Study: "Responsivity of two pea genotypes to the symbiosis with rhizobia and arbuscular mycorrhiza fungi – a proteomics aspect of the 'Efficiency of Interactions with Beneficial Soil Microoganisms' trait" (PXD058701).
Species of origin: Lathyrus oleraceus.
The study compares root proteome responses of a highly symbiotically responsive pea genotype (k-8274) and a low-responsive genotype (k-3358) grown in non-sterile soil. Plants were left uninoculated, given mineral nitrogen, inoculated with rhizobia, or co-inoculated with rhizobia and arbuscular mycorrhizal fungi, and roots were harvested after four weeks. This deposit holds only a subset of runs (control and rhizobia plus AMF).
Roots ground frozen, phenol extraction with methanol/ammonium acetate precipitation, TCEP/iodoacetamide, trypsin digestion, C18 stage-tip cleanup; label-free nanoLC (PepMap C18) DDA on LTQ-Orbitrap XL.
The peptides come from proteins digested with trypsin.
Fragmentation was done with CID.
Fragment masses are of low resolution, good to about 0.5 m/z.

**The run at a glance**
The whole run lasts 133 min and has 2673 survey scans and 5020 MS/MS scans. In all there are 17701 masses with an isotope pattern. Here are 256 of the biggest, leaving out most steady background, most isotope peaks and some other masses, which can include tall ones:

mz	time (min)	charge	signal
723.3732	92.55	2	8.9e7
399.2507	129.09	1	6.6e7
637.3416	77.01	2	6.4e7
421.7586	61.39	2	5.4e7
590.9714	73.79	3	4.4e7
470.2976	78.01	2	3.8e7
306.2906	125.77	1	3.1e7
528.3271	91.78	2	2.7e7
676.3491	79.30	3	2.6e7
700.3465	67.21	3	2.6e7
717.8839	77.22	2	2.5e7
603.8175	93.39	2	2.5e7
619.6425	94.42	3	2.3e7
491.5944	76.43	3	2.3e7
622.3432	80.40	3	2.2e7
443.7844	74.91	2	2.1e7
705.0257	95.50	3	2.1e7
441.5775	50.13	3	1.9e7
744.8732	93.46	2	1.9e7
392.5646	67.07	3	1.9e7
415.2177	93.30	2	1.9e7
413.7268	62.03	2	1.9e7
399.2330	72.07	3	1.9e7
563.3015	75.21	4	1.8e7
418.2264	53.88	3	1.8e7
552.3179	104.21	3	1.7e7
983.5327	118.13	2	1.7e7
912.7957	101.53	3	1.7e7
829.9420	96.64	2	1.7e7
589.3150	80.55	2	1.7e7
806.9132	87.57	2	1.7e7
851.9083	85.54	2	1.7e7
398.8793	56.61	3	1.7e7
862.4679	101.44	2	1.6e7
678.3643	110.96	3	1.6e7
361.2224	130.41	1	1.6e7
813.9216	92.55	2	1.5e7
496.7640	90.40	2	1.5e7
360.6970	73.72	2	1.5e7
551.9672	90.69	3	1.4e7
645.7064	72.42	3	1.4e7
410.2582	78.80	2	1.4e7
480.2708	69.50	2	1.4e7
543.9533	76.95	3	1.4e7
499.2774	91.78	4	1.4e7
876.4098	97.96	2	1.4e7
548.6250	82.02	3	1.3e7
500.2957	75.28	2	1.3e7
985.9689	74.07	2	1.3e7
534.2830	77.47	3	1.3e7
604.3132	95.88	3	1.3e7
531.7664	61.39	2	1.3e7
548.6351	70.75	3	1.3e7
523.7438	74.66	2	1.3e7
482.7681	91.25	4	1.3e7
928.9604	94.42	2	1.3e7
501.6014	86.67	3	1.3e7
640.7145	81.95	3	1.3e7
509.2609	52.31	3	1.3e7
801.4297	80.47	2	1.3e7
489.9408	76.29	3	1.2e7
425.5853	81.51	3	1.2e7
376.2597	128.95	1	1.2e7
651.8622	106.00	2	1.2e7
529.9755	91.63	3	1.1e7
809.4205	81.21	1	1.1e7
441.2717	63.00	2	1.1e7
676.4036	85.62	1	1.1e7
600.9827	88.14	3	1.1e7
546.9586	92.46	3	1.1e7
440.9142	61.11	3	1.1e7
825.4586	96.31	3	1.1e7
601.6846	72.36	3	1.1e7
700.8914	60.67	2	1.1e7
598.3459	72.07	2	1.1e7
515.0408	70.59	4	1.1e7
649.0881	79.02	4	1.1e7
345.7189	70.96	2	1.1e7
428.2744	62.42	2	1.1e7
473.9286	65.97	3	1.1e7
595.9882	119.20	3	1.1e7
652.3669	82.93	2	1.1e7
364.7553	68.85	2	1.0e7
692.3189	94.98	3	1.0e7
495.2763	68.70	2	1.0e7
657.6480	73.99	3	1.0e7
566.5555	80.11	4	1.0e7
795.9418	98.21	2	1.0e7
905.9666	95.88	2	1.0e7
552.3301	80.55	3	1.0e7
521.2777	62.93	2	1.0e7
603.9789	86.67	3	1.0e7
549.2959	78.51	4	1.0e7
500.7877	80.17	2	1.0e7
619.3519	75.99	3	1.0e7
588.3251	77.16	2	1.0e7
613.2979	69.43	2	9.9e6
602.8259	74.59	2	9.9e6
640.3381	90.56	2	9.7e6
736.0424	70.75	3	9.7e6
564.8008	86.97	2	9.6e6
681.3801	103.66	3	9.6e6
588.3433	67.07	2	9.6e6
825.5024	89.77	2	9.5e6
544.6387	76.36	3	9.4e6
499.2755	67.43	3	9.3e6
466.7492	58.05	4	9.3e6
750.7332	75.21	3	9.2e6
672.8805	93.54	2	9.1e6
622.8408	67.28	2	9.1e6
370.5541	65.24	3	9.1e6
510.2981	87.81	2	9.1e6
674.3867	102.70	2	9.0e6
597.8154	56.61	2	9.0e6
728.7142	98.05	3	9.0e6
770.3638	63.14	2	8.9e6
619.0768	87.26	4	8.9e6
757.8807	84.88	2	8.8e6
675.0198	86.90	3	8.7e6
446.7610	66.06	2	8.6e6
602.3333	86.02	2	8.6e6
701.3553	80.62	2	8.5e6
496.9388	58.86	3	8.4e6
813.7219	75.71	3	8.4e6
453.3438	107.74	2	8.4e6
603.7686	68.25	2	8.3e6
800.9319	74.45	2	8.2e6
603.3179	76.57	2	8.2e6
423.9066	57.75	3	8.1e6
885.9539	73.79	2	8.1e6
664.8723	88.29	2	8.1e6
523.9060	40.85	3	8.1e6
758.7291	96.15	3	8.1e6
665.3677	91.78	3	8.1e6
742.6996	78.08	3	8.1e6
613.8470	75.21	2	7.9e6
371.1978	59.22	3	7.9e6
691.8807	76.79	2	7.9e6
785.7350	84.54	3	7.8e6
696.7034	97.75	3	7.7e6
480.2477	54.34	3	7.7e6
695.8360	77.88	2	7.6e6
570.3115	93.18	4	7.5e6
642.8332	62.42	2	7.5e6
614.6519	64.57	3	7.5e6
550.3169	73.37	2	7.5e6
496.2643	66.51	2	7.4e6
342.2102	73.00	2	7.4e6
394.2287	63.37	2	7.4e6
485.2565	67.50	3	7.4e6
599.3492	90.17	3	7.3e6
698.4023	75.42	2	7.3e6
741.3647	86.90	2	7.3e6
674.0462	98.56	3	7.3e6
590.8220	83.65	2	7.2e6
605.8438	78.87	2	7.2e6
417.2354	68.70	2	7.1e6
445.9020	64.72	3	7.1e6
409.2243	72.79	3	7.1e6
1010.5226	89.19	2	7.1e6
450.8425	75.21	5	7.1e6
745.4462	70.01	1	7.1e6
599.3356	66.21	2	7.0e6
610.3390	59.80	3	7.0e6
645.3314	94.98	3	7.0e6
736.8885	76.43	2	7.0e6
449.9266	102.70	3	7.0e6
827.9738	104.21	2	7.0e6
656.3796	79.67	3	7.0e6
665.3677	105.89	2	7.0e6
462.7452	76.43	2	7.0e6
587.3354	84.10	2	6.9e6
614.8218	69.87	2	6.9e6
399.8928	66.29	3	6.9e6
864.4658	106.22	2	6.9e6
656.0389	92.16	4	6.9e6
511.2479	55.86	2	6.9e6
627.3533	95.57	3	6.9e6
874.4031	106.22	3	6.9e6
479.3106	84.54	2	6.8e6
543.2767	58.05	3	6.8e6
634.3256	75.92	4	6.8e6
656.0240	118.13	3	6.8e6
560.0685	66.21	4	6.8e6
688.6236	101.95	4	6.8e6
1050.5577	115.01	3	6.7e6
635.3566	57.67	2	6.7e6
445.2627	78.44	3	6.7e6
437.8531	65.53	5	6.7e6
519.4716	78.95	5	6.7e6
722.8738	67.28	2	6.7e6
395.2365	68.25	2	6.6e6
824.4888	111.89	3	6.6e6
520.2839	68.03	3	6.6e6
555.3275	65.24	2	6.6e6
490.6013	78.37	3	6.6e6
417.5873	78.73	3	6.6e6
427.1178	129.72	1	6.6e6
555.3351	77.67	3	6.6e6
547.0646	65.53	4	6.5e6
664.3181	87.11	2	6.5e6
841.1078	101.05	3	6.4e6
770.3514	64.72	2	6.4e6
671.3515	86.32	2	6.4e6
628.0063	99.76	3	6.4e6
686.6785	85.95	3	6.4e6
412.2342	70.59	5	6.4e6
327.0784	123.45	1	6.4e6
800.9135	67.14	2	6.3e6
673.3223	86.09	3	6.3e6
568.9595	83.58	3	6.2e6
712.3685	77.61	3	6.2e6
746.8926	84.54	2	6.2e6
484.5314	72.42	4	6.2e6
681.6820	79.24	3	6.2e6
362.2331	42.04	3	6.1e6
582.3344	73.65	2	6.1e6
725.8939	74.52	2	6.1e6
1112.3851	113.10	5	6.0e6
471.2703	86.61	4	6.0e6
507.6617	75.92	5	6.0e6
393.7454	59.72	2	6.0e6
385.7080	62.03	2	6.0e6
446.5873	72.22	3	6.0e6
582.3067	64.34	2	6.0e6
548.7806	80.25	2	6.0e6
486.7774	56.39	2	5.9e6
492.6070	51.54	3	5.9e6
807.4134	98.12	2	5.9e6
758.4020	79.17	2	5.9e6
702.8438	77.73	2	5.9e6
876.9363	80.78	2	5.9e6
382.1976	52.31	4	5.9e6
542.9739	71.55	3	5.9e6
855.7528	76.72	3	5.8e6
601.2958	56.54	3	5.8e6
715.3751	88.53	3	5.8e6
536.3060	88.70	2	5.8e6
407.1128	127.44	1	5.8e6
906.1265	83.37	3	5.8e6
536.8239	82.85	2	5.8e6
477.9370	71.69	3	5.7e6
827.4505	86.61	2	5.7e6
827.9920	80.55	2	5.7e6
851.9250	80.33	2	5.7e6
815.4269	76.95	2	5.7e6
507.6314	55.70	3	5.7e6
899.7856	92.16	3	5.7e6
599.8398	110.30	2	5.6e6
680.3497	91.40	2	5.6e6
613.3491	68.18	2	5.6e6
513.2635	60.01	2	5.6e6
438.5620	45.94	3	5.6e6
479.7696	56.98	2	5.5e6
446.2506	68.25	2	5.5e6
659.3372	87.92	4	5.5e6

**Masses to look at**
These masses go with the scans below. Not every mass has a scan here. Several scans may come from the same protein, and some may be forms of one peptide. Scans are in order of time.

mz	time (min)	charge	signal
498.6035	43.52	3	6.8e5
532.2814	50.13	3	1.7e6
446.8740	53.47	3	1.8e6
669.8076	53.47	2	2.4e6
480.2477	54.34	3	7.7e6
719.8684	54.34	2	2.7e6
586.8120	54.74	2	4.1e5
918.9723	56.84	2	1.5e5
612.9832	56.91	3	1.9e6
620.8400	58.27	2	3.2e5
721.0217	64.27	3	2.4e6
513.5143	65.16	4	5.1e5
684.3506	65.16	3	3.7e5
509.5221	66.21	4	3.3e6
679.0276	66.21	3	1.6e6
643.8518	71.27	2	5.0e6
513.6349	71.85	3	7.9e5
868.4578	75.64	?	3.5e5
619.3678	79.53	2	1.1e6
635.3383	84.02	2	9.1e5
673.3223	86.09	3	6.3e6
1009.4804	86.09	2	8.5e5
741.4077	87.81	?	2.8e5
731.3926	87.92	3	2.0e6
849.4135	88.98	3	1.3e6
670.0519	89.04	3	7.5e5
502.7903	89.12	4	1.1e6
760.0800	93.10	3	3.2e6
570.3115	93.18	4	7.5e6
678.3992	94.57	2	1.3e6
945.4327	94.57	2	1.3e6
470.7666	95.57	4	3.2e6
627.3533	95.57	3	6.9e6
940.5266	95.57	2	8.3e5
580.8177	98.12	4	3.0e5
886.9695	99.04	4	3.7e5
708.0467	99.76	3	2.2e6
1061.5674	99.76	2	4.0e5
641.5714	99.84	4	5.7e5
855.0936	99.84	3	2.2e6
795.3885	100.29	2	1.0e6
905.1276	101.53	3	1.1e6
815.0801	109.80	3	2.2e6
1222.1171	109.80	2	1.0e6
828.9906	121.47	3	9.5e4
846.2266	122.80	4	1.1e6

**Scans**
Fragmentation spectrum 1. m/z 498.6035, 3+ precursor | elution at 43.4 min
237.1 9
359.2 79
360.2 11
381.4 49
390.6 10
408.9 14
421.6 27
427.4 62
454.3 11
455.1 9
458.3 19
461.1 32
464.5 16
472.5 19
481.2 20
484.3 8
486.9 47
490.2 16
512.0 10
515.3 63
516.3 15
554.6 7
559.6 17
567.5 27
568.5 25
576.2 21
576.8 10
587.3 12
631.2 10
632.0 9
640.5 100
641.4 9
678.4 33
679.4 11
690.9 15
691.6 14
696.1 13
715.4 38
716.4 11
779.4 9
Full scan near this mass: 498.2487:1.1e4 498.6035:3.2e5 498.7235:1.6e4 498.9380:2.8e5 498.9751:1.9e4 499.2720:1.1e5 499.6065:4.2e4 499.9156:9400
Matched peaks: 359.2 y3; 360.2 y3 isotope; 408.9 b7^2; 427.4 y11^3; 454.3 y8^2 or b4-H2O; 458.3 y4; 461.1 y12^3; 490.2 b8^2; 512.0 y9^2; 515.3 y5; 516.3 y5 isotope; 576.2 y10^2; 587.3 b5; 640.5 y11^2; 678.4 y6; 679.4 y6 isotope; 690.9 y12^2; 715.4 b6; 716.4 b6 isotope; 779.4 y7
Peptide matches:
1. LTKEDKTYGVPSR 0.99

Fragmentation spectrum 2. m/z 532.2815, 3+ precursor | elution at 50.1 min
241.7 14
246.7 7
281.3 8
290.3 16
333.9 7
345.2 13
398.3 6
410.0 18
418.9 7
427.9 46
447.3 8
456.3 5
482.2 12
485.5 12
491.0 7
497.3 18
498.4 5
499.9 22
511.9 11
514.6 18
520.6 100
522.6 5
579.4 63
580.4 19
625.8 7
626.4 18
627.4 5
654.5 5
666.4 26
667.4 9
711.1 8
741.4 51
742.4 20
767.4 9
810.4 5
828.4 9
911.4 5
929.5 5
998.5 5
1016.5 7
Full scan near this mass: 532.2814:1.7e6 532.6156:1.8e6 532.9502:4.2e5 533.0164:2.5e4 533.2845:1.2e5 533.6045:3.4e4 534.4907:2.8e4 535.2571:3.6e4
Matched peaks: 241.7 y4^2; 290.3 y5^2; 333.9 y6^2; 345.2 y3; 398.3 b4; 427.9 y8^2; 456.3 b9-H2O^2; 482.2 y4; 485.5 y9^2; 497.3 b5; 498.4 b5 isotope; 499.9 b10-H2O^2; 579.4 y5; 580.4 y5 isotope; 654.5 b13^2; 666.4 y6; 667.4 y6 isotope; 741.4 b7; 742.4 b7 isotope; 767.4 y7; 810.4 b8-H2O; 828.4 b8; 911.4 b9-H2O; 929.5 b9; 998.5 b10-H2O; 1016.5 b10
Peptide matches:
1. RGIAVEDSTSPHGLR 0.99

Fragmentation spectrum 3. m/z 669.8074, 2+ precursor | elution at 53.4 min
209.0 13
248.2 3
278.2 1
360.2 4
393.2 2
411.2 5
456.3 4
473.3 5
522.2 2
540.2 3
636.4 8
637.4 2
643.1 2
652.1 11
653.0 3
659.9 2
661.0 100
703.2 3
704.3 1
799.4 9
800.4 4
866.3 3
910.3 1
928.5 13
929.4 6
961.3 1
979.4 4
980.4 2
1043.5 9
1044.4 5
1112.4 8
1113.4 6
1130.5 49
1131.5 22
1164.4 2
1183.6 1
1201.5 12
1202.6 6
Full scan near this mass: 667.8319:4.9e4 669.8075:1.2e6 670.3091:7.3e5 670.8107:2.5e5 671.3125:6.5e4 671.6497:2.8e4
Matched peaks: 209.0 b2; 360.2 y3; 393.2 b4-H2O; 411.2 b4; 473.3 y4; 522.2 b5-H2O; 540.2 b5; 636.4 y5; 637.4 y5 isotope; 661.0 parent-H2O^2; 703.2 b6; 704.3 b6 isotope; 799.4 y6; 800.4 y6 isotope; 866.3 b7; 928.5 y7; 929.4 y7 isotope; 979.4 b8; 980.4 b8 isotope; 1043.5 y8; 1044.4 y8 isotope; 1112.4 y9-H2O; 1130.5 y9; 1131.5 y9 isotope; 1164.4 b10; 1201.5 y10; 1202.6 y10 isotope
Peptide matches:
1. HASDEYYLGQR 0.99

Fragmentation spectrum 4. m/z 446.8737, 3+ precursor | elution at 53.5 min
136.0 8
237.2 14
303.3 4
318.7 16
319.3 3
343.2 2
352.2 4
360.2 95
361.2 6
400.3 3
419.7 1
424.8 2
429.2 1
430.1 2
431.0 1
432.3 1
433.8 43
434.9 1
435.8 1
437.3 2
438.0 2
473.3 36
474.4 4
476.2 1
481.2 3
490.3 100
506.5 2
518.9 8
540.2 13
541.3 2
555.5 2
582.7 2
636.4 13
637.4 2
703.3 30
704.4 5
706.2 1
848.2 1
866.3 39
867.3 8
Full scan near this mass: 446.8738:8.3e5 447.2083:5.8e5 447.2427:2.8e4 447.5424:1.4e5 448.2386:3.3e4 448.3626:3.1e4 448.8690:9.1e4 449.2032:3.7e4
Same neutral mass as scan 3, at another charge and at about the same time. Shared peaks include scan 3's b5, b6, b7, y3, y4 and y5.
Matched peaks: 136.0 immonium Y; 237.2 y4^2; 303.3 y2; 318.7 y5^2; 352.2 b6^2; 360.2 y3; 361.2 y3 isotope; 400.3 y6^2; 433.8 b7^2; 473.3 y4; 474.4 y4 isotope; 481.2 b8-H2O^2; 490.3 b8^2; 518.9 b9^2; 540.2 b5; 541.3 b5 isotope; 636.4 y5; 637.4 y5 isotope; 703.3 b6; 704.4 b6 isotope; 866.3 b7; 867.3 b7 isotope
Peptide matches:
1. HASDEYYLGQR 0.99

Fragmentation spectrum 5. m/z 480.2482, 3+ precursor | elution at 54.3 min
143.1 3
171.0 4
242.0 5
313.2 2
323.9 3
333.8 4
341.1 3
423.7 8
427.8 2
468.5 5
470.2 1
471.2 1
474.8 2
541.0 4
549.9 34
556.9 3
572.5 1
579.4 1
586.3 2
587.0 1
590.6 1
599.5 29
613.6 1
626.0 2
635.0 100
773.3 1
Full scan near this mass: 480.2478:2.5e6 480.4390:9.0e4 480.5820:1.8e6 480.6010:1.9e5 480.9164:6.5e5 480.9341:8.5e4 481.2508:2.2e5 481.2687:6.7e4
Against scan 2, this peptide measures about 156.10 Da lighter. Recurring here: that scan's y6^2 and y8^2. Shifted by that mass: scan 2's b5 to 341.1 (b4 here), b9 to 773.3 (b8 here).
Matched peaks: 143.1 a2; 171.0 b2; 323.9 y9^3; 333.8 y6^2; 341.1 b4; 423.7 y12^3; 427.8 y8^2; 470.2 b5; 549.9 y10^2; 599.5 y11^2; 635.0 y12^2; 773.3 b8
Peptide matches:
1. GIAVEDSTSPHGLR 0.99

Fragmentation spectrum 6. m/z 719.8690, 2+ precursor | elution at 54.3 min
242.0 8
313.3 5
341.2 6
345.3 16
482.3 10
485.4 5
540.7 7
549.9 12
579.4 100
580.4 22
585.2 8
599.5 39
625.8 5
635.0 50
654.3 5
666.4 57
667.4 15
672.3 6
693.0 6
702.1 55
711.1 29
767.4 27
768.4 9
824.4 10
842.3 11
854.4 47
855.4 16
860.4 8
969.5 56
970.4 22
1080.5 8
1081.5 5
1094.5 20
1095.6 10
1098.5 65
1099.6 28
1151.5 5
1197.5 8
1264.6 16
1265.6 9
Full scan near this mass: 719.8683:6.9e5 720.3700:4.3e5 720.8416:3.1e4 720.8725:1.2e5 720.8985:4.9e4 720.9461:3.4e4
Same neutral mass as scan 5, at another charge and at about the same time. The peaks in common include scan 5's b4, y10^2, y11^2 and y12^2.
Matched peaks: 242.0 b3; 313.3 a4; 341.2 b4; 345.3 y3; 482.3 y4; 485.4 y9^2; 540.7 y10-H2O^2; 549.9 y10^2; 579.4 y5; 580.4 y5 isotope; 585.2 b6; 599.5 y11^2; 625.8 y12-H2O^2; 635.0 y12^2; 654.3 b7-H2O; 666.4 y6; 667.4 y6 isotope; 672.3 b7; 711.1 parent-H2O^2; 767.4 y7; 768.4 y7 isotope; 842.3 b9-H2O; 854.4 y8; 855.4 y8 isotope; 860.4 b9; 969.5 y9; 970.4 y9 isotope; 1080.5 y10-H2O; 1094.5 b11; 1095.6 b11 isotope; 1098.5 y10; 1099.6 y10 isotope; 1151.5 b12; 1197.5 y11; 1264.6 b13; 1265.6 b13 isotope
Peptide matches:
1. GIAVEDSTSPHGLR 0.99

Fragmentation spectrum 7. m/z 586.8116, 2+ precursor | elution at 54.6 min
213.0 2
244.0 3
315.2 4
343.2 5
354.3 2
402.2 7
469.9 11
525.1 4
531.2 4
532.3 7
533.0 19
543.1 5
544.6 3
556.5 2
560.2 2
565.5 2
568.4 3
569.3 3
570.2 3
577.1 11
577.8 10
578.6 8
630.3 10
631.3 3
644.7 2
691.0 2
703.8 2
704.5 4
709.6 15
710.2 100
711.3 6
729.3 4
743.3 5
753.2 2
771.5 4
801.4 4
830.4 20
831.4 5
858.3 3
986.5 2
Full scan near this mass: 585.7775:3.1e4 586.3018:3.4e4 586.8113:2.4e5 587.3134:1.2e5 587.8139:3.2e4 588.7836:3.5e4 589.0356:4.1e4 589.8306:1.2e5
Matched peaks: 244.0 b3; 343.2 b4; 402.2 y4; 531.2 y5; 543.1 b6; 577.8 parent-H2O^2; 630.3 y6; 631.3 y6 isotope; 729.3 y7; 743.3 a8; 771.5 b8; 830.4 y8; 831.4 y8 isotope; 858.3 b9; 986.5 y10
Peptide matches:
1. DAGVTVVESPAK 0.99

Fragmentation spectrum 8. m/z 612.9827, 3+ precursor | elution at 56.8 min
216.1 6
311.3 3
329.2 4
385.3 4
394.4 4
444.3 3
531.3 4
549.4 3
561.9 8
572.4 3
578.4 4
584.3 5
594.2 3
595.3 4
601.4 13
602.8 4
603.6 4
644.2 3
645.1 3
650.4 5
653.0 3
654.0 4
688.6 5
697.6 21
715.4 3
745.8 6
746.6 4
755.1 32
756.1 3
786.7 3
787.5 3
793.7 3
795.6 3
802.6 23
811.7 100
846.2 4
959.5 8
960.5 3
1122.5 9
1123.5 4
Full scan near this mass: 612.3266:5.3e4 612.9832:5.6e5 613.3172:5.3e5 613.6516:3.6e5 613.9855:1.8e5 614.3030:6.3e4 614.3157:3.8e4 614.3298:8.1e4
Matched peaks: 216.1 b2; 311.3 b3-H2O; 329.2 b3; 394.4 y7^2; 549.4 y5; 561.9 y10^2; 594.2 b11^2; 650.4 y6; 654.0 y12^2; 697.6 y13^2; 715.4 b7; 745.8 y14-H2O^2; 755.1 y14^2; 787.5 y7; 795.6 b15^2; 802.6 y15-H2O^2; 811.7 y15^2; 959.5 y9; 960.5 y9 isotope; 1122.5 y10; 1123.5 y10 isotope
Peptide matches:
1. SKLDSAIYGDHTSTITK 0.99

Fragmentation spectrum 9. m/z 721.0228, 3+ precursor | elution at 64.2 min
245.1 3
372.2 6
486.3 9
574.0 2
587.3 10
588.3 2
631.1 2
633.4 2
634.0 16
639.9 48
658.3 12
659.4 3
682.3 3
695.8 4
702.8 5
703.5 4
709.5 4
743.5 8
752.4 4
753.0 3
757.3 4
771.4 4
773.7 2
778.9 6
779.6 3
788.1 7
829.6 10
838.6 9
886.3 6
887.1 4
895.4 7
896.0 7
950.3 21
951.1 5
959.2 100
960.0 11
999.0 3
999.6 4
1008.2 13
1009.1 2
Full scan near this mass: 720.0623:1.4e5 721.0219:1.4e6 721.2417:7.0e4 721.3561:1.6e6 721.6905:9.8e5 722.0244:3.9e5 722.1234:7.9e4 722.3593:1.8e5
Matched peaks: 245.1 b2; 372.2 y3; 486.3 y4; 574.0 b10^2; 587.3 y5; 588.3 y5 isotope; 639.9 y17^3; 658.3 y6; 659.4 y6 isotope; 695.8 b12^2; 702.8 y12^2; 743.5 b13-H2O^2; 752.4 b13^2; 757.3 b7; 771.4 y7; 778.9 b14-H2O^2; 788.1 b14^2; 829.6 b15-H2O^2; 838.6 b15^2; 895.4 b16^2; 950.3 y17-H2O^2 or y17-NH3^2; 959.2 y17^2; 999.0 b18-H2O^2; 1008.2 b18^2
Peptide matches:
1. LMPEKGTPEYDELATNPQK 0.99

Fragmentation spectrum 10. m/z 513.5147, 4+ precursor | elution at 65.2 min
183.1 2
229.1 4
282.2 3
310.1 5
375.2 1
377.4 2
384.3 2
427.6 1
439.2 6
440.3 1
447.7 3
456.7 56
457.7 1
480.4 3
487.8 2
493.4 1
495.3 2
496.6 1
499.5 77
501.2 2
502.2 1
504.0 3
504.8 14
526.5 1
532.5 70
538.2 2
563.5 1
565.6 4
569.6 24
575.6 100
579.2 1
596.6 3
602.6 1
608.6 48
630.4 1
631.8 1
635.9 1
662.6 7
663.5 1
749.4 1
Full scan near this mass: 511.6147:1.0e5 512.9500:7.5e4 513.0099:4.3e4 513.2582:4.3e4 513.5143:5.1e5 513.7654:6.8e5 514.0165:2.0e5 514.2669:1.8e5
Matched peaks: 229.1 b2; 310.1 b3-H2O; 377.4 y9^3; 439.2 b4-H2O; 440.3 b4-H2O isotope; 480.4 y12^3; 499.5 y13^3; 532.5 y14^3; 538.2 b5-H2O; 565.6 y9^2; 569.6 y15-H2O^3; 575.6 y15^3; 608.6 y16^3
Peptide matches:
1. EVVEVGHGDKKGEAWWPK 0.95

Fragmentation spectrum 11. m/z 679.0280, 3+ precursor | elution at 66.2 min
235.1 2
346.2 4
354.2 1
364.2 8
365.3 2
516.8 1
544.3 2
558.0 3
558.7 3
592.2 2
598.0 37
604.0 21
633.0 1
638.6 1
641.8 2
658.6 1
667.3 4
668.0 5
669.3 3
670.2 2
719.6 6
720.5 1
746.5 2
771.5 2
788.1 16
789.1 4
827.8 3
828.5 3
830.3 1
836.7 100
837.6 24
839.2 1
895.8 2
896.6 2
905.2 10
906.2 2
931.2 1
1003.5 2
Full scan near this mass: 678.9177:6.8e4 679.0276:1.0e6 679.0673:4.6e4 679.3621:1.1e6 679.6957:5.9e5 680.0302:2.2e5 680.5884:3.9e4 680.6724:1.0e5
Matched peaks: 346.2 b3-H2O; 364.2 b3; 365.3 b3 isotope; 544.3 y5; 604.0 y15^3; 719.6 y12^2; 788.1 y13^2; 836.7 y14^2; 905.2 y15^2; 1003.5 y9
Peptide matches:
1. LLHPHYRDTMNINALAR 0.98

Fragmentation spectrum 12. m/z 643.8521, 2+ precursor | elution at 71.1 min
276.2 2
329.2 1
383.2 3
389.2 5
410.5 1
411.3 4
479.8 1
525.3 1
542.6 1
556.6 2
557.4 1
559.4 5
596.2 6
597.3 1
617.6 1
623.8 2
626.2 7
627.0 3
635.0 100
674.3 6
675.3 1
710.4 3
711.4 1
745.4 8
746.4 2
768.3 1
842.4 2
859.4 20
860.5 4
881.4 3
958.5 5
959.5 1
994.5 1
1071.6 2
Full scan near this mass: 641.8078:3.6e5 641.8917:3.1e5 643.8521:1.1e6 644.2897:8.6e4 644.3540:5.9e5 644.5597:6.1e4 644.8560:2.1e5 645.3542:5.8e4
Matched peaks: 329.2 b3; 389.2 y3; 411.3 b4-NH3; 525.3 b5-NH3; 559.4 y5; 596.2 b6-NH3; 597.3 b6-NH3 isotope; 635.0 parent-H2O^2; 674.3 y6; 675.3 y6 isotope; 710.4 b7-H2O; 745.4 y7; 746.4 y7 isotope; 859.4 y8; 860.5 y8 isotope; 881.4 b9-NH3; 958.5 y9; 959.5 y9 isotope; 1071.6 y10
Peptide matches:
1. QSLVNADGIIEK 0.99

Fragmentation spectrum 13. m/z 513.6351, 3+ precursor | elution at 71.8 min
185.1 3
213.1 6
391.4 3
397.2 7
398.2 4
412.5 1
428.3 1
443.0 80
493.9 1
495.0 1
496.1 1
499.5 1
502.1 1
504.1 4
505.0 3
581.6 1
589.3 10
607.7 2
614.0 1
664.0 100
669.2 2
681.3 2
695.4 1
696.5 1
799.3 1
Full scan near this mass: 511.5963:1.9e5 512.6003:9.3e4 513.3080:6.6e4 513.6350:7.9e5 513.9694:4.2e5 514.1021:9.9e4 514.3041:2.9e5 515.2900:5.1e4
Matched peaks: none
Peptide matches: none found

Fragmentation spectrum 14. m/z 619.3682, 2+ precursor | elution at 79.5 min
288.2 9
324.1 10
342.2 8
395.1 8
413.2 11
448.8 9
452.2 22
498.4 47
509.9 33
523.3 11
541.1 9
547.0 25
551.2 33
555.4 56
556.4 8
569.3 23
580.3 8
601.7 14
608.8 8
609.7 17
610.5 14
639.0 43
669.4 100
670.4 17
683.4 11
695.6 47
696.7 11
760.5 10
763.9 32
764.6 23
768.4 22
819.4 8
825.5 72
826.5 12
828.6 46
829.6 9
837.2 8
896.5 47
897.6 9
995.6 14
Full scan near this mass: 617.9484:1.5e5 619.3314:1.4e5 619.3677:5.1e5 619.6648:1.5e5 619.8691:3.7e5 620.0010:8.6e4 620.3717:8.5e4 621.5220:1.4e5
Matched peaks: 288.2 y2; 324.1 b3-H2O; 342.2 b3; 395.1 b4-H2O; 413.2 b4; 448.8 y9^2; 452.2 b5-H2O; 498.4 y10^2; 555.4 y5; 556.4 y5 isotope; 569.3 b6; 669.4 y6; 670.4 y6 isotope; 683.4 b7; 768.4 y7; 819.4 b9-H2O; 825.5 y8; 826.5 y8 isotope; 896.5 y9; 897.6 y9 isotope; 995.6 y10
Peptide matches:
1. EIVAGVNPGLIR 0.99

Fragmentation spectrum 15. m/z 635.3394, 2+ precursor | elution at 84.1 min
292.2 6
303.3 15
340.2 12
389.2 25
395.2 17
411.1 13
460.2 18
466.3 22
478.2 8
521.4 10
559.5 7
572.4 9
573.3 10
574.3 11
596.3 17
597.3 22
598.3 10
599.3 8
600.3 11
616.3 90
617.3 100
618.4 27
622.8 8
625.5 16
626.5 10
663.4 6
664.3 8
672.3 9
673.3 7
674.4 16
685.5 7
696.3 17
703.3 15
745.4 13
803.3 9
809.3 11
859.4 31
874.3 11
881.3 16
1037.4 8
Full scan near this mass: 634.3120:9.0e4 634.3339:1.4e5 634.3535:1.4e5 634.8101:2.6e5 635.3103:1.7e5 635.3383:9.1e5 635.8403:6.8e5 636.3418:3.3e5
Relative to scan 12, this peptide measures about 17.03 Da lighter. Recurring here: scan 12's y3, y5, y6, y7 and y8.
Matched peaks: 389.2 y3; 411.1 b4; 559.5 y5; 596.3 b6; 674.4 y6; 745.4 y7; 859.4 y8; 881.3 b9
Peptide matches:
1. (-17.03)-QSLVNADGIIEK 0.90

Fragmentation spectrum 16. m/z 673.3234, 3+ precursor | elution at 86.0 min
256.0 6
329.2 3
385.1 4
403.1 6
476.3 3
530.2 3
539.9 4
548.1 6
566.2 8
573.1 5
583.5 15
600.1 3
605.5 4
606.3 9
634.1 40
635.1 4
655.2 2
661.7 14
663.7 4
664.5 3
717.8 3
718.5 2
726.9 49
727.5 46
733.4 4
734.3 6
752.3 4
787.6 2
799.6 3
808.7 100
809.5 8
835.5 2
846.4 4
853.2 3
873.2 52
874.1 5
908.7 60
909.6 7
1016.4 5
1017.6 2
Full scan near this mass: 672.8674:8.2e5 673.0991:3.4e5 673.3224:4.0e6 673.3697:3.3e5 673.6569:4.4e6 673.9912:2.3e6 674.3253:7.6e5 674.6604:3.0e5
Matched peaks: 256.0 b3-H2O; 385.1 b4-H2O; 403.1 b4; 476.3 y4-NH3; 539.9 y10^2; 548.1 b5-H2O; 566.2 b5; 583.5 y11^2; 606.3 y16^3; 634.1 y12^2; 726.9 y13^2; 734.3 b6-H2O; 752.3 b6; 808.7 y14^2; 873.2 y15^2; 908.7 y16^2
Peptide matches:
1. DSAEYWTSDTNALAAFKK 0.90

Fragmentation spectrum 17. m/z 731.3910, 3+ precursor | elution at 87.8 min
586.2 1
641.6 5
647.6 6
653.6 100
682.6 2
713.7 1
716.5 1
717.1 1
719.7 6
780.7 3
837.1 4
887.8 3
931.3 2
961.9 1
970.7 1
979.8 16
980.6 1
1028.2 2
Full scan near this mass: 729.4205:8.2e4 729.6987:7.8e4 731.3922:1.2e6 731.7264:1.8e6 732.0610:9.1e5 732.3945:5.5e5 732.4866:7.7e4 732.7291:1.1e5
Matched peaks: 653.6 y18^3; 780.7 y14^2; 837.1 y15^2; 887.8 y16^2; 931.3 y17^2; 979.8 y18^2
Peptide matches:
1. FSPSTLQPTIVSASWDKTVK 0.90

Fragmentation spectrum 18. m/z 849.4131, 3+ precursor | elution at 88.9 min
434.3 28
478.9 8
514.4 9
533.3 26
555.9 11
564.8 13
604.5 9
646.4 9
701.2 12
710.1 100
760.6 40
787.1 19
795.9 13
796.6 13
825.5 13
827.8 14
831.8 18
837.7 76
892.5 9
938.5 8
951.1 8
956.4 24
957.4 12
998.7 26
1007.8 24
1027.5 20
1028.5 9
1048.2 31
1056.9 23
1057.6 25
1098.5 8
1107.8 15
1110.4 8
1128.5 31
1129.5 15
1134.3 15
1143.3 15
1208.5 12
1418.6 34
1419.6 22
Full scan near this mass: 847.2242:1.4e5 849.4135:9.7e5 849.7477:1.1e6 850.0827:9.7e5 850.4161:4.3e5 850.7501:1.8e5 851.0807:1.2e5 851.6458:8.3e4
Matched peaks: 434.3 y4; 478.9 b9^2; 514.4 b10^2; 533.3 y5; 564.8 b11^2; 604.5 b12-H2O^2; 646.4 y6; 710.1 y13^2; 760.6 y14^2; 795.9 y15^2; 827.8 b16^2; 892.5 y8; 938.5 y18^2; 951.1 b18^2; 956.4 b9; 957.4 b9 isotope; 1007.8 b19^2; 1027.5 b10; 1028.5 b10 isotope; 1048.2 b20-H2O^2; 1056.9 b20^2; 1098.5 b21-H2O^2; 1107.8 b21^2; 1110.4 b11-H2O; 1128.5 b11; 1129.5 b11 isotope; 1143.3 b22^2; 1208.5 y11; 1418.6 y13; 1419.6 y13 isotope
Peptide matches:
1. SHTDMVTAIATPIDNSDMIVTASR 0.90

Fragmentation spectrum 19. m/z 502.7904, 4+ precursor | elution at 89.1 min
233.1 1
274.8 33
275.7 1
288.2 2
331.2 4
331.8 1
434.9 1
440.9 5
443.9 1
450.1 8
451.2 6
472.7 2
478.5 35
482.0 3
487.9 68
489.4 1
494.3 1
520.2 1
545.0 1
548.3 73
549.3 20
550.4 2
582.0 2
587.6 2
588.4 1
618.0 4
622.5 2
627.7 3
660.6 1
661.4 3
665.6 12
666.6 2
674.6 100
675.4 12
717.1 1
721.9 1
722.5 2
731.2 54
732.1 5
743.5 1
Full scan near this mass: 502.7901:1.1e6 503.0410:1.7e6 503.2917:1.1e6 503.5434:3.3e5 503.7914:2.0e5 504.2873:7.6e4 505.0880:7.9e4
Matched peaks: 274.8 y4^2; 288.2 y2; 331.2 y5^2; 450.1 b11^3; 487.9 b12^3; 548.3 y4; 549.3 y4 isotope; 618.0 b10^2; 661.4 y5; 665.6 b11-H2O^2; 674.6 b11^2; 731.2 b12^2
Peptide matches:
1. KLFLLEHHDTIIPYLR 0.90

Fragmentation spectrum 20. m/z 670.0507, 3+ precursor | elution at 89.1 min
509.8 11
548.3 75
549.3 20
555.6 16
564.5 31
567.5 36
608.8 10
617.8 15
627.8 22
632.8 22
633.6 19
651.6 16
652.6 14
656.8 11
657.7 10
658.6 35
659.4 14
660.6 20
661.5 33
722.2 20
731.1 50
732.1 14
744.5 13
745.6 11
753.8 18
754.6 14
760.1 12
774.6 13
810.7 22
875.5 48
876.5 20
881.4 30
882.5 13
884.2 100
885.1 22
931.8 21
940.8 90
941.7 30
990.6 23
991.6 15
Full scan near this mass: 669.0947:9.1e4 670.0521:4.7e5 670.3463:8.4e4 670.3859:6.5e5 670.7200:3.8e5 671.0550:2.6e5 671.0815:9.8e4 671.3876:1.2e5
Same neutral mass as scan 19, at another charge and at about the same time. The peaks in common include scan 19's b10^2, b12^2, y4 and y5.
Matched peaks: 509.8 b8^2; 548.3 y4; 549.3 y4 isotope; 564.5 y9^2; 567.5 b9^2; 617.8 b10^2; 632.8 y10^2; 661.5 y5; 731.1 b12^2; 744.5 b6; 753.8 y12^2; 774.6 y6; 810.7 y13^2; 875.5 y7; 876.5 y7 isotope; 881.4 b7; 882.5 b7 isotope; 884.2 y14^2; 940.8 y15^2; 990.6 y8; 991.6 y8 isotope
Peptide matches:
1. KLFLLEHHDTIIPYLR 0.99

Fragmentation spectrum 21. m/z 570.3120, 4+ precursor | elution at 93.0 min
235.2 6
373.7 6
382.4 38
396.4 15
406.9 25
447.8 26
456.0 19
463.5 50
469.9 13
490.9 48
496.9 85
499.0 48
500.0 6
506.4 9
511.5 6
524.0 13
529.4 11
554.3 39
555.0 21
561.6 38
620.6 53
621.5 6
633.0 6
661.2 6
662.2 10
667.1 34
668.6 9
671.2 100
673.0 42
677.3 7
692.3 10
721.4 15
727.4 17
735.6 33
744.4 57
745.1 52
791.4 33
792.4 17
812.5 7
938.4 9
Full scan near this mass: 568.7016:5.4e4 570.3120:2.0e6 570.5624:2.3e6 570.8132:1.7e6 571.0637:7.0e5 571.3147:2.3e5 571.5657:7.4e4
Matched peaks: 235.2 a2; 396.4 b6^2; 406.9 y7^2; 447.8 y12^3; 463.5 y8^2; 469.9 b7^2; 496.9 y13^3; 499.0 y9^2; 506.4 b4; 529.4 y4; 620.6 y11^2; 633.0 b10-H2O^2; 668.6 b11-H2O^2; 671.2 y12^2; 673.0 y17^3; 677.3 b11^2; 692.3 b5; 727.4 y18^3; 744.4 y13^2; 791.4 b6; 792.4 b6 isotope; 812.5 y7; 938.4 b7
Peptide matches:
1. VYKDWVFTDQALPADLIKR 0.99

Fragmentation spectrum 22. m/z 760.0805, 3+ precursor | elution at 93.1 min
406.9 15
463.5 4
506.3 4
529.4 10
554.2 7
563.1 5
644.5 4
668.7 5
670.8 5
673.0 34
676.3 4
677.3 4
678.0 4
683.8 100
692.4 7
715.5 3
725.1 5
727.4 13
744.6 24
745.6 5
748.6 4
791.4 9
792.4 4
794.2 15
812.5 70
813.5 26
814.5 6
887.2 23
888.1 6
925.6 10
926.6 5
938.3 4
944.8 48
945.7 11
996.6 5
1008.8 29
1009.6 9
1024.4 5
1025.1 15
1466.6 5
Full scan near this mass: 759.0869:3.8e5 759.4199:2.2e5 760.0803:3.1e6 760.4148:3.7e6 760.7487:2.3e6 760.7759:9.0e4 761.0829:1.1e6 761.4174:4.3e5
The same neutral mass as scan 21, at another charge and at about the same time. Recurring here: that scan's y4, y7, y7^2, y8^2, y12^2, y13^2, y17^3 and y18^3.
Matched peaks: 406.9 y7^2; 463.5 y8^2; 506.3 b4; 529.4 y4; 563.1 y10^2; 644.5 y5; 670.8 y12^2; 673.0 y17^3; 692.4 b5; 715.5 y6; 727.4 y18^3; 744.6 y13^2; 791.4 b6; 792.4 b6 isotope; 794.2 y14^2; 812.5 y7; 813.5 y7 isotope; 887.2 y15^2; 925.6 y8; 926.6 y8 isotope; 944.8 y16^2; 996.6 y9; 1008.8 y17^2; 1466.6 b12
Peptide matches:
1. VYKDWVFTDQALPADLIKR 0.99

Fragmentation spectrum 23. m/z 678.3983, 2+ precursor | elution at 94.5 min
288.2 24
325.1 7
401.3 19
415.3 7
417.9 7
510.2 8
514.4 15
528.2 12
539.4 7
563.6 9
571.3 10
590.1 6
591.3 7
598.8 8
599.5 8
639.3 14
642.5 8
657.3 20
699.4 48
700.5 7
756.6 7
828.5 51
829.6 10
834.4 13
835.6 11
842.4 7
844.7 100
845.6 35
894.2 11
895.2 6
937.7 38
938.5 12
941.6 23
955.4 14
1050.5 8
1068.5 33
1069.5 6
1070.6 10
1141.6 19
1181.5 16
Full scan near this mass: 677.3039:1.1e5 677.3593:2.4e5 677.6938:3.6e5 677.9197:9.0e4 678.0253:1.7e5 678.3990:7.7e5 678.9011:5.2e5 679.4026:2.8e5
Matched peaks: 288.2 y2; 401.3 y3; 415.3 b4; 510.2 b5-H2O; 514.4 y4; 528.2 b5; 571.3 y10^2; 639.3 b6-H2O; 642.5 y5; 657.3 b6; 699.4 y6; 700.5 y6 isotope; 828.5 y7; 829.6 y7 isotope; 842.4 b8; 941.6 y8; 955.4 b9; 1050.5 b10-H2O; 1068.5 b10; 1069.5 b10 isotope; 1070.6 y9; 1141.6 y10; 1181.5 b11
Peptide matches:
1. TLAEIEGQLILR 0.99

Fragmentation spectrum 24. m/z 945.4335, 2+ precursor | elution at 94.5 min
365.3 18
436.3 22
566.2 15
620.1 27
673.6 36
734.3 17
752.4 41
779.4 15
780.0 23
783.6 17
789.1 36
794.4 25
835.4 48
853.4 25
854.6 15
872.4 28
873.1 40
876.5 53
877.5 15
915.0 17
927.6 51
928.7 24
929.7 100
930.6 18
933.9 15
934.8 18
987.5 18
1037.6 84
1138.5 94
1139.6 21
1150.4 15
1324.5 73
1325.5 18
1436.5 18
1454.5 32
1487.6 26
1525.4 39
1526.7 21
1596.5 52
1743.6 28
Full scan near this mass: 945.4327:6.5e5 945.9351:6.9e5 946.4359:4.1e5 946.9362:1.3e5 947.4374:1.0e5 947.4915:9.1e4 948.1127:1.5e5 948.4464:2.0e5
Matched peaks: 365.3 y3; 436.3 y4; 566.2 b5; 620.1 y6; 734.3 y7; 752.4 b6; 835.4 y8; 853.4 b7; 854.6 b7 isotope; 1037.6 y10; 1138.5 y11; 1139.6 y11 isotope; 1324.5 y12; 1325.5 y12 isotope; 1436.5 b13-H2O; 1454.5 b13; 1487.6 y13; 1525.4 b14; 1596.5 b15; 1743.6 b16
Peptide matches:
1. DSAEYWTSDTNALAAFK 0.99

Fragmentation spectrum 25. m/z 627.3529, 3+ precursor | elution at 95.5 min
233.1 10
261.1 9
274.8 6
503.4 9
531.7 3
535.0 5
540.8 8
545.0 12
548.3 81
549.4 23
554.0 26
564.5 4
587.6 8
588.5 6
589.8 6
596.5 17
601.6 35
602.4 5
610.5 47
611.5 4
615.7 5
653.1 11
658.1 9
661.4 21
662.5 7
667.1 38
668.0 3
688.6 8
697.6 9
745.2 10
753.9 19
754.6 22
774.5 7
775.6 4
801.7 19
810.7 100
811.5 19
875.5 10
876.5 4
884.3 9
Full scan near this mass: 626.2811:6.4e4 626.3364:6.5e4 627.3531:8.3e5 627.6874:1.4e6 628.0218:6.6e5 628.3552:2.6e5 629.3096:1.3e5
Against scan 20, the neutral mass is about 128.09 Da lighter. Shared peaks include that scan's y4, y5, y6, y7, y9^2, y12^2, y13^2 and y14^2. Moved by the same mass, divided by the ion's charge: that scan's b9^2 to 503.4 (b8^2 here), b10^2 to 554.0 (b9^2 here), b12^2 to 667.1 (b11^2 here).
Matched peaks: 233.1 a2; 261.1 b2; 274.8 y4^2; 503.4 b8^2; 540.8 y13^3; 545.0 b9-H2O^2; 548.3 y4; 549.4 y4 isotope; 554.0 b9^2; 564.5 y9^2; 589.8 y14^3; 601.6 b10-H2O^2; 610.5 b10^2; 658.1 b11-H2O^2; 661.4 y5; 662.5 y5 isotope; 667.1 b11^2; 697.6 y11^2; 753.9 y12^2; 774.5 y6; 775.6 y6 isotope; 810.7 y13^2; 875.5 y7; 876.5 y7 isotope; 884.3 y14^2
Peptide matches:
1. LFLLEHHDTIIPYLR 0.99

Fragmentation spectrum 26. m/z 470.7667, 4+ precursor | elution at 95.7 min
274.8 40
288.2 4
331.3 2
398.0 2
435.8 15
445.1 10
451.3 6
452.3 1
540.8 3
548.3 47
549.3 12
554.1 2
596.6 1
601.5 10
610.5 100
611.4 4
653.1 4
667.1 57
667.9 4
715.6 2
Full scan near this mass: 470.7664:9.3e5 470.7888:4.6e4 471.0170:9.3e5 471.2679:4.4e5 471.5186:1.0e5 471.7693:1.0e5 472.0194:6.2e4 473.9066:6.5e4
The same neutral mass as scan 25, in a different charge state and at about the same time. Shared peaks include scan 25's b10^2, b11^2, y4, y4^2 and y13^3.
Matched peaks: 274.8 y4^2; 288.2 y2; 445.1 b11^3; 451.3 y3; 452.3 y3 isotope; 540.8 y13^3; 548.3 y4; 549.3 y4 isotope; 601.5 b10-H2O^2; 610.5 b10^2; 667.1 b11^2; 715.6 b12^2
Peptide matches:
1. LFLLEHHDTIIPYLR 0.90

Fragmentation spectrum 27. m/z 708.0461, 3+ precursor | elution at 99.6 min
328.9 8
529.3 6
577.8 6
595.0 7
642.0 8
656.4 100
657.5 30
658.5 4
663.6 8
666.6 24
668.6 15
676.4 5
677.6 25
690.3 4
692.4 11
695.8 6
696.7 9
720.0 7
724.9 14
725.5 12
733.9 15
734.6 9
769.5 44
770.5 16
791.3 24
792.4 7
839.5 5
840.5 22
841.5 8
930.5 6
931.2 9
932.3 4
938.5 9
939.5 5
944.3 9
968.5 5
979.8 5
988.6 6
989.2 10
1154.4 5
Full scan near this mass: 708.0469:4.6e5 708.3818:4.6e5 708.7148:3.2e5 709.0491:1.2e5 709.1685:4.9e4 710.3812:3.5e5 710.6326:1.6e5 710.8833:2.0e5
Against scan 21, this peptide measures about 156.10 Da lighter. Shared peaks include that scan's b5, b6, b7 and b11^2. Shifted by that mass, divided by the ion's charge: scan 21's y7 to 656.4 (y6 here), y7^2 to 328.9 (y6^2 here), y13^2 to 666.6 (y12^2 here).
Matched peaks: 328.9 y6^2; 577.8 b9^2; 642.0 b10^2; 656.4 y6; 657.5 y6 isotope; 666.6 y12^2; 668.6 b11-H2O^2; 677.6 b11^2; 692.4 b5; 724.9 b12-H2O^2; 733.9 b12^2; 769.5 y7; 770.5 y7 isotope; 791.3 b6; 792.4 b6 isotope; 840.5 y8; 841.5 y8 isotope; 930.5 y16^2; 938.5 b7; 939.5 b7 isotope; 968.5 y9; 988.6 b17^2; 1154.4 b9
Peptide matches:
1. VYKDWVFTDQALPADLIK 0.99

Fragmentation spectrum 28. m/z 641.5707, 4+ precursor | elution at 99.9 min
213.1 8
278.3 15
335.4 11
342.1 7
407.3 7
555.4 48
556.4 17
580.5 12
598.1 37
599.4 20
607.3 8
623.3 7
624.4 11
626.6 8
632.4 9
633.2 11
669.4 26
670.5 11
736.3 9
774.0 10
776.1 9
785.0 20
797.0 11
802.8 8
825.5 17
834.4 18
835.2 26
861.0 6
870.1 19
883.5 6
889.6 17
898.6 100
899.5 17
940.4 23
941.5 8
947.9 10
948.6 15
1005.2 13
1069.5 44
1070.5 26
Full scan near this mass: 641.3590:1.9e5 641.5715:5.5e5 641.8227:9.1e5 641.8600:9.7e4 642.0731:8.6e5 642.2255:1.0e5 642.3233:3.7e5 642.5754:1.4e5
Compared with scan 14, the neutral mass is about 1325.53 Da heavier. Recurring here: scan 14's y5, y6 and y8.
Matched peaks: 278.3 y5^2; 335.4 y6^2; 555.4 y5; 556.4 y5 isotope; 669.4 y6; 670.5 y6 isotope; 776.1 b13-H2O^2; 785.0 b13^2; 802.8 y21^3; 825.5 y8; 834.4 b14^2; 861.0 b15-H2O^2; 870.1 b15^2; 889.6 b16-H2O^2; 898.6 b16^2; 947.9 b17^2; 1005.2 b18^2
Peptide matches:
1. SAWM(+15.99)TDEEFGREIVAGVNPGLIR 0.90

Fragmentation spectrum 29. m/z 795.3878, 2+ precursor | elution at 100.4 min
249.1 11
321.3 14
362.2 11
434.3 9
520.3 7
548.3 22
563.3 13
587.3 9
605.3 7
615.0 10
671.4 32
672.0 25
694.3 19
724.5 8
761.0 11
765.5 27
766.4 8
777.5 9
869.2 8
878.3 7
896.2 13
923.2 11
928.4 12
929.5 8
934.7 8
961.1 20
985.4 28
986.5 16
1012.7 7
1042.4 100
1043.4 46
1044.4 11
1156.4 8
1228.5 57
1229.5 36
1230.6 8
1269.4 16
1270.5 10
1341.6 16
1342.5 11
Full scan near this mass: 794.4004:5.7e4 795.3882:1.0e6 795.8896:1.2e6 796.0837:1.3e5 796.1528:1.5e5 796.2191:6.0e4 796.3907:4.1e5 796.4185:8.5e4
Matched peaks: 249.1 b2; 321.3 y3; 362.2 b3; 434.3 y4; 520.3 a4; 548.3 b4; 563.3 y5; 587.3 b5-H2O; 605.3 b5; 615.0 y11^2; 671.4 y12^2; 694.3 y6; 765.5 y7; 766.4 y7 isotope; 878.3 b8-H2O; 896.2 b8; 928.4 y8; 929.5 y8 isotope; 985.4 y9; 986.5 y9 isotope; 1042.4 y10; 1043.4 y10 isotope; 1156.4 b10; 1228.5 y11; 1229.5 y11 isotope; 1269.4 b11; 1270.5 b11 isotope; 1341.6 y12; 1342.5 y12 isotope
Peptide matches:
1. TFLWGGYAMEISSK 0.99

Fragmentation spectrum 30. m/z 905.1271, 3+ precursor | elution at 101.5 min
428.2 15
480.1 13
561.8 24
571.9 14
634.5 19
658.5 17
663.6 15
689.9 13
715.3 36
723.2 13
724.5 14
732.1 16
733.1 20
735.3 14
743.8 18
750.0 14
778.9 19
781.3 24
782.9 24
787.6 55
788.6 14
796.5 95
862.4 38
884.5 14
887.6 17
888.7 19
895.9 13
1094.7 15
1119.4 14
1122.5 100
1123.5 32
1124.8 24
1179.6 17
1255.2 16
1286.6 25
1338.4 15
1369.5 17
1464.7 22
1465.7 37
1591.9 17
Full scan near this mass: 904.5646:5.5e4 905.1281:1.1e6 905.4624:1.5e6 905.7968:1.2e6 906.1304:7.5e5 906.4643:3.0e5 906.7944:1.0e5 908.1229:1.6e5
Matched peaks: 561.8 y10^2; 658.5 b12^2; 715.3 b13^2; 787.6 b14-H2O^2; 796.5 b14^2; 888.7 y15^2 or b16^2; 1122.5 y10; 1123.5 y10 isotope; 1591.9 b14
Peptide matches:
1. NRVGPVSMPYTLLYPSSEEGLTFR 0.60

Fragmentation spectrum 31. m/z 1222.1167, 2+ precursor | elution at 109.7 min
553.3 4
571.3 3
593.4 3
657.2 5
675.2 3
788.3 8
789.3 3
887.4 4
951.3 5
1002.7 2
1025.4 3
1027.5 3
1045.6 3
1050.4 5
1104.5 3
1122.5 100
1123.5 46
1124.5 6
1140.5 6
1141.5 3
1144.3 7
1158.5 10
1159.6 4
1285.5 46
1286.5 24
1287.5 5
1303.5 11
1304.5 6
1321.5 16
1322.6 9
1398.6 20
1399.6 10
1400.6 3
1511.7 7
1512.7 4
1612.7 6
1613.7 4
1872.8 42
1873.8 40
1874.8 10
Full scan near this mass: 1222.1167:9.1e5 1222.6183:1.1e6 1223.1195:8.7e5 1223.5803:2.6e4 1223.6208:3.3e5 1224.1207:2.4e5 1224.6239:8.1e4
Matched peaks: 553.3 b6-H2O; 571.3 b6; 593.4 y5; 1002.7 y17^2; 1025.4 y9; 1027.5 b10-H2O; 1045.6 b10; 1104.5 y10-H2O; 1122.5 y10; 1123.5 y10 isotope; 1140.5 b11-H2O; 1158.5 b11; 1159.6 b11 isotope; 1285.5 y11; 1286.5 y11 isotope; 1303.5 b12-H2O; 1304.5 b12-H2O isotope; 1321.5 b12; 1322.6 b12 isotope; 1398.6 y12; 1399.6 y12 isotope; 1511.7 y13; 1512.7 y13 isotope; 1612.7 y14; 1613.7 y14 isotope; 1872.8 y16; 1873.8 y16 isotope
Peptide matches:
1. VGPVSMPYTLLYPSSEEGLTFR 0.90

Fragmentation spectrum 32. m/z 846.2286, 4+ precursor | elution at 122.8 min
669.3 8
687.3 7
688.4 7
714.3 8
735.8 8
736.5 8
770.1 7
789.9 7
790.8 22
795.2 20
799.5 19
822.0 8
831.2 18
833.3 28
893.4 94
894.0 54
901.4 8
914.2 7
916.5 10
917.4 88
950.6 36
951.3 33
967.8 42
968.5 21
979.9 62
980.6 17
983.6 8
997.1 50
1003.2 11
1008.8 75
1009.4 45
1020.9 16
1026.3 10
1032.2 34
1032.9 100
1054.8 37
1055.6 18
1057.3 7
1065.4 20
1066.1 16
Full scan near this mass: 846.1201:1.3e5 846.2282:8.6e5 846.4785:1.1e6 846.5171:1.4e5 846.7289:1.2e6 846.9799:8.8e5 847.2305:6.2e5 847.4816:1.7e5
Matched peaks: none
Peptide matches: no peptide assigned

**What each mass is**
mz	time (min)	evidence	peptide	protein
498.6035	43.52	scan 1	LTKEDKTYGVPSR	Guanine nucleotide-binding protein subunit beta (A0A9D4VEV3)
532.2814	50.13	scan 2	RGIAVEDSTSPHGLR	Lipoxygenase (A0A9D4XK01)
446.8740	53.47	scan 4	HASDEYYLGQR	Lipoxygenase (A0A9D4XK01)
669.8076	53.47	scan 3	HASDEYYLGQR	Lipoxygenase (A0A9D4XK01)
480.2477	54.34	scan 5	GIAVEDSTSPHGLR	Lipoxygenase (A0A9D4XK01)
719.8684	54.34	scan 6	GIAVEDSTSPHGLR	Lipoxygenase (A0A9D4XK01)
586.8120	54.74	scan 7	DAGVTVVESPAK	Succinate--CoA ligase [ADP-forming] subunit alpha, mitochondrial (A0A9D5BK66)
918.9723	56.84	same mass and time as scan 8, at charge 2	SKLDSAIYGDHTSTITK	Lipoxygenase (A0A9D4XK01)
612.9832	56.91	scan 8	SKLDSAIYGDHTSTITK	Lipoxygenase (A0A9D4XK01)
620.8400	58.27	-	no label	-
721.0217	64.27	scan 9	LMPEKGTPEYDELATNPQK	Lipoxygenase (A0A9D4XK01)
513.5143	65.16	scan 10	EVVEVGHGDKKGEAWWPK	Lipoxygenase (A0A9D4XK01)
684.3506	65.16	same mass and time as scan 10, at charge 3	EVVEVGHGDKKGEAWWPK	Lipoxygenase (A0A9D4XK01)
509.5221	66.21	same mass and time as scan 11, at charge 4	LLHPHYRDTMNINALAR	Lipoxygenase (A0A9D4XK01)
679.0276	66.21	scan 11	LLHPHYRDTMNINALAR	Lipoxygenase (A0A9D4XK01)
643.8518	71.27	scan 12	QSLVNADGIIEK	Lipoxygenase (A0A9D4XK01)
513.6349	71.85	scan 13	no label	-
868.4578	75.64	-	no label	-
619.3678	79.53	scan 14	EIVAGVNPGLIR	Lipoxygenase (A0A9D4XK01)
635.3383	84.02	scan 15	(-17.03)-QSLVNADGIIEK	Lipoxygenase (A0A9D4XK01)
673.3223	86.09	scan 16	DSAEYWTSDTNALAAFKK	Lipoxygenase (A0A9D4XK01)
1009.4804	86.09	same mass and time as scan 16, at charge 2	DSAEYWTSDTNALAAFKK	Lipoxygenase (A0A9D4XK01)
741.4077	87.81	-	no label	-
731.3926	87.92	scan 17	FSPSTLQPTIVSASWDKTVK	Guanine nucleotide-binding protein subunit beta (A0A9D4VEV3)
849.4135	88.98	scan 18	SHTDMVTAIATPIDNSDMIVTASR	Guanine nucleotide-binding protein subunit beta (A0A9D4VEV3)
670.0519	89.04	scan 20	KLFLLEHHDTIIPYLR	Lipoxygenase (A0A9D4XK01)
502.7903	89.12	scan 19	KLFLLEHHDTIIPYLR	Lipoxygenase (A0A9D4XK01)
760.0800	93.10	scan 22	VYKDWVFTDQALPADLIKR	Lipoxygenase (A0A9D4XK01)
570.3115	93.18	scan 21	VYKDWVFTDQALPADLIKR	Lipoxygenase (A0A9D4XK01)
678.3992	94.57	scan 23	TLAEIEGQLILR	Lipoxygenase (A0A9D4XK01)
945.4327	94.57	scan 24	DSAEYWTSDTNALAAFK	Lipoxygenase (A0A9D4XK01)
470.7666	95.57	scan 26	LFLLEHHDTIIPYLR	Lipoxygenase (A0A9D4XK01)
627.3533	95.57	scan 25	LFLLEHHDTIIPYLR	Lipoxygenase (A0A9D4XK01)
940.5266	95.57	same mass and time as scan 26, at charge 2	LFLLEHHDTIIPYLR	Lipoxygenase (A0A9D4XK01)
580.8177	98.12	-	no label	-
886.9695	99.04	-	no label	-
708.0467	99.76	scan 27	VYKDWVFTDQALPADLIK	Lipoxygenase (A0A9D4XK01)
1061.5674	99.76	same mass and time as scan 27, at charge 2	VYKDWVFTDQALPADLIK	Lipoxygenase (A0A9D4XK01)
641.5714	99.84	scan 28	SAWM(+15.99)TDEEFGREIVAGVNPGLIR	Lipoxygenase (A0A9D4XK01)
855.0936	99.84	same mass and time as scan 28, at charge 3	SAWM(+15.99)TDEEFGREIVAGVNPGLIR	Lipoxygenase (A0A9D4XK01)
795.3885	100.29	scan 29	TFLWGGYAMEISSK	Lipoxygenase (A0A9D4XK01)
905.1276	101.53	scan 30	NRVGPVSMPYTLLYPSSEEGLTFR (uncertain)	Lipoxygenase (A0A9D4XK01), if the peptide is right
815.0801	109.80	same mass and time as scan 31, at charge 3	VGPVSMPYTLLYPSSEEGLTFR	Lipoxygenase (A0A9D4XK01)
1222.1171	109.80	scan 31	VGPVSMPYTLLYPSSEEGLTFR	Lipoxygenase (A0A9D4XK01)
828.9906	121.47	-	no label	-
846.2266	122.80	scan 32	no label	-

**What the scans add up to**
- Scans 1, 17 and 18: 3 peptides of Guanine nucleotide-binding protein subunit beta (KIW84_070133, A0A9D4VEV3). These scans cover residues 13-36, 45-57 and 157-176 of its 324 residues.
- Scans 2, 3, 4, 5, 6, 8, 9, 10, 11, 12, 14, 15, 16, 19, 20, 21, 22, 23, 24, 25, 26, 27, 28, 29 and 31: 19 peptides of Lipoxygenase (KIW84_045830, A0A9D4XK01). These scans cover residues 391-413, 422-438, 459-474, 582-657, 706-723, 769-787, 812-840, 844-855 and 865-886 of its 894 residues. Scan 30 may belong here too.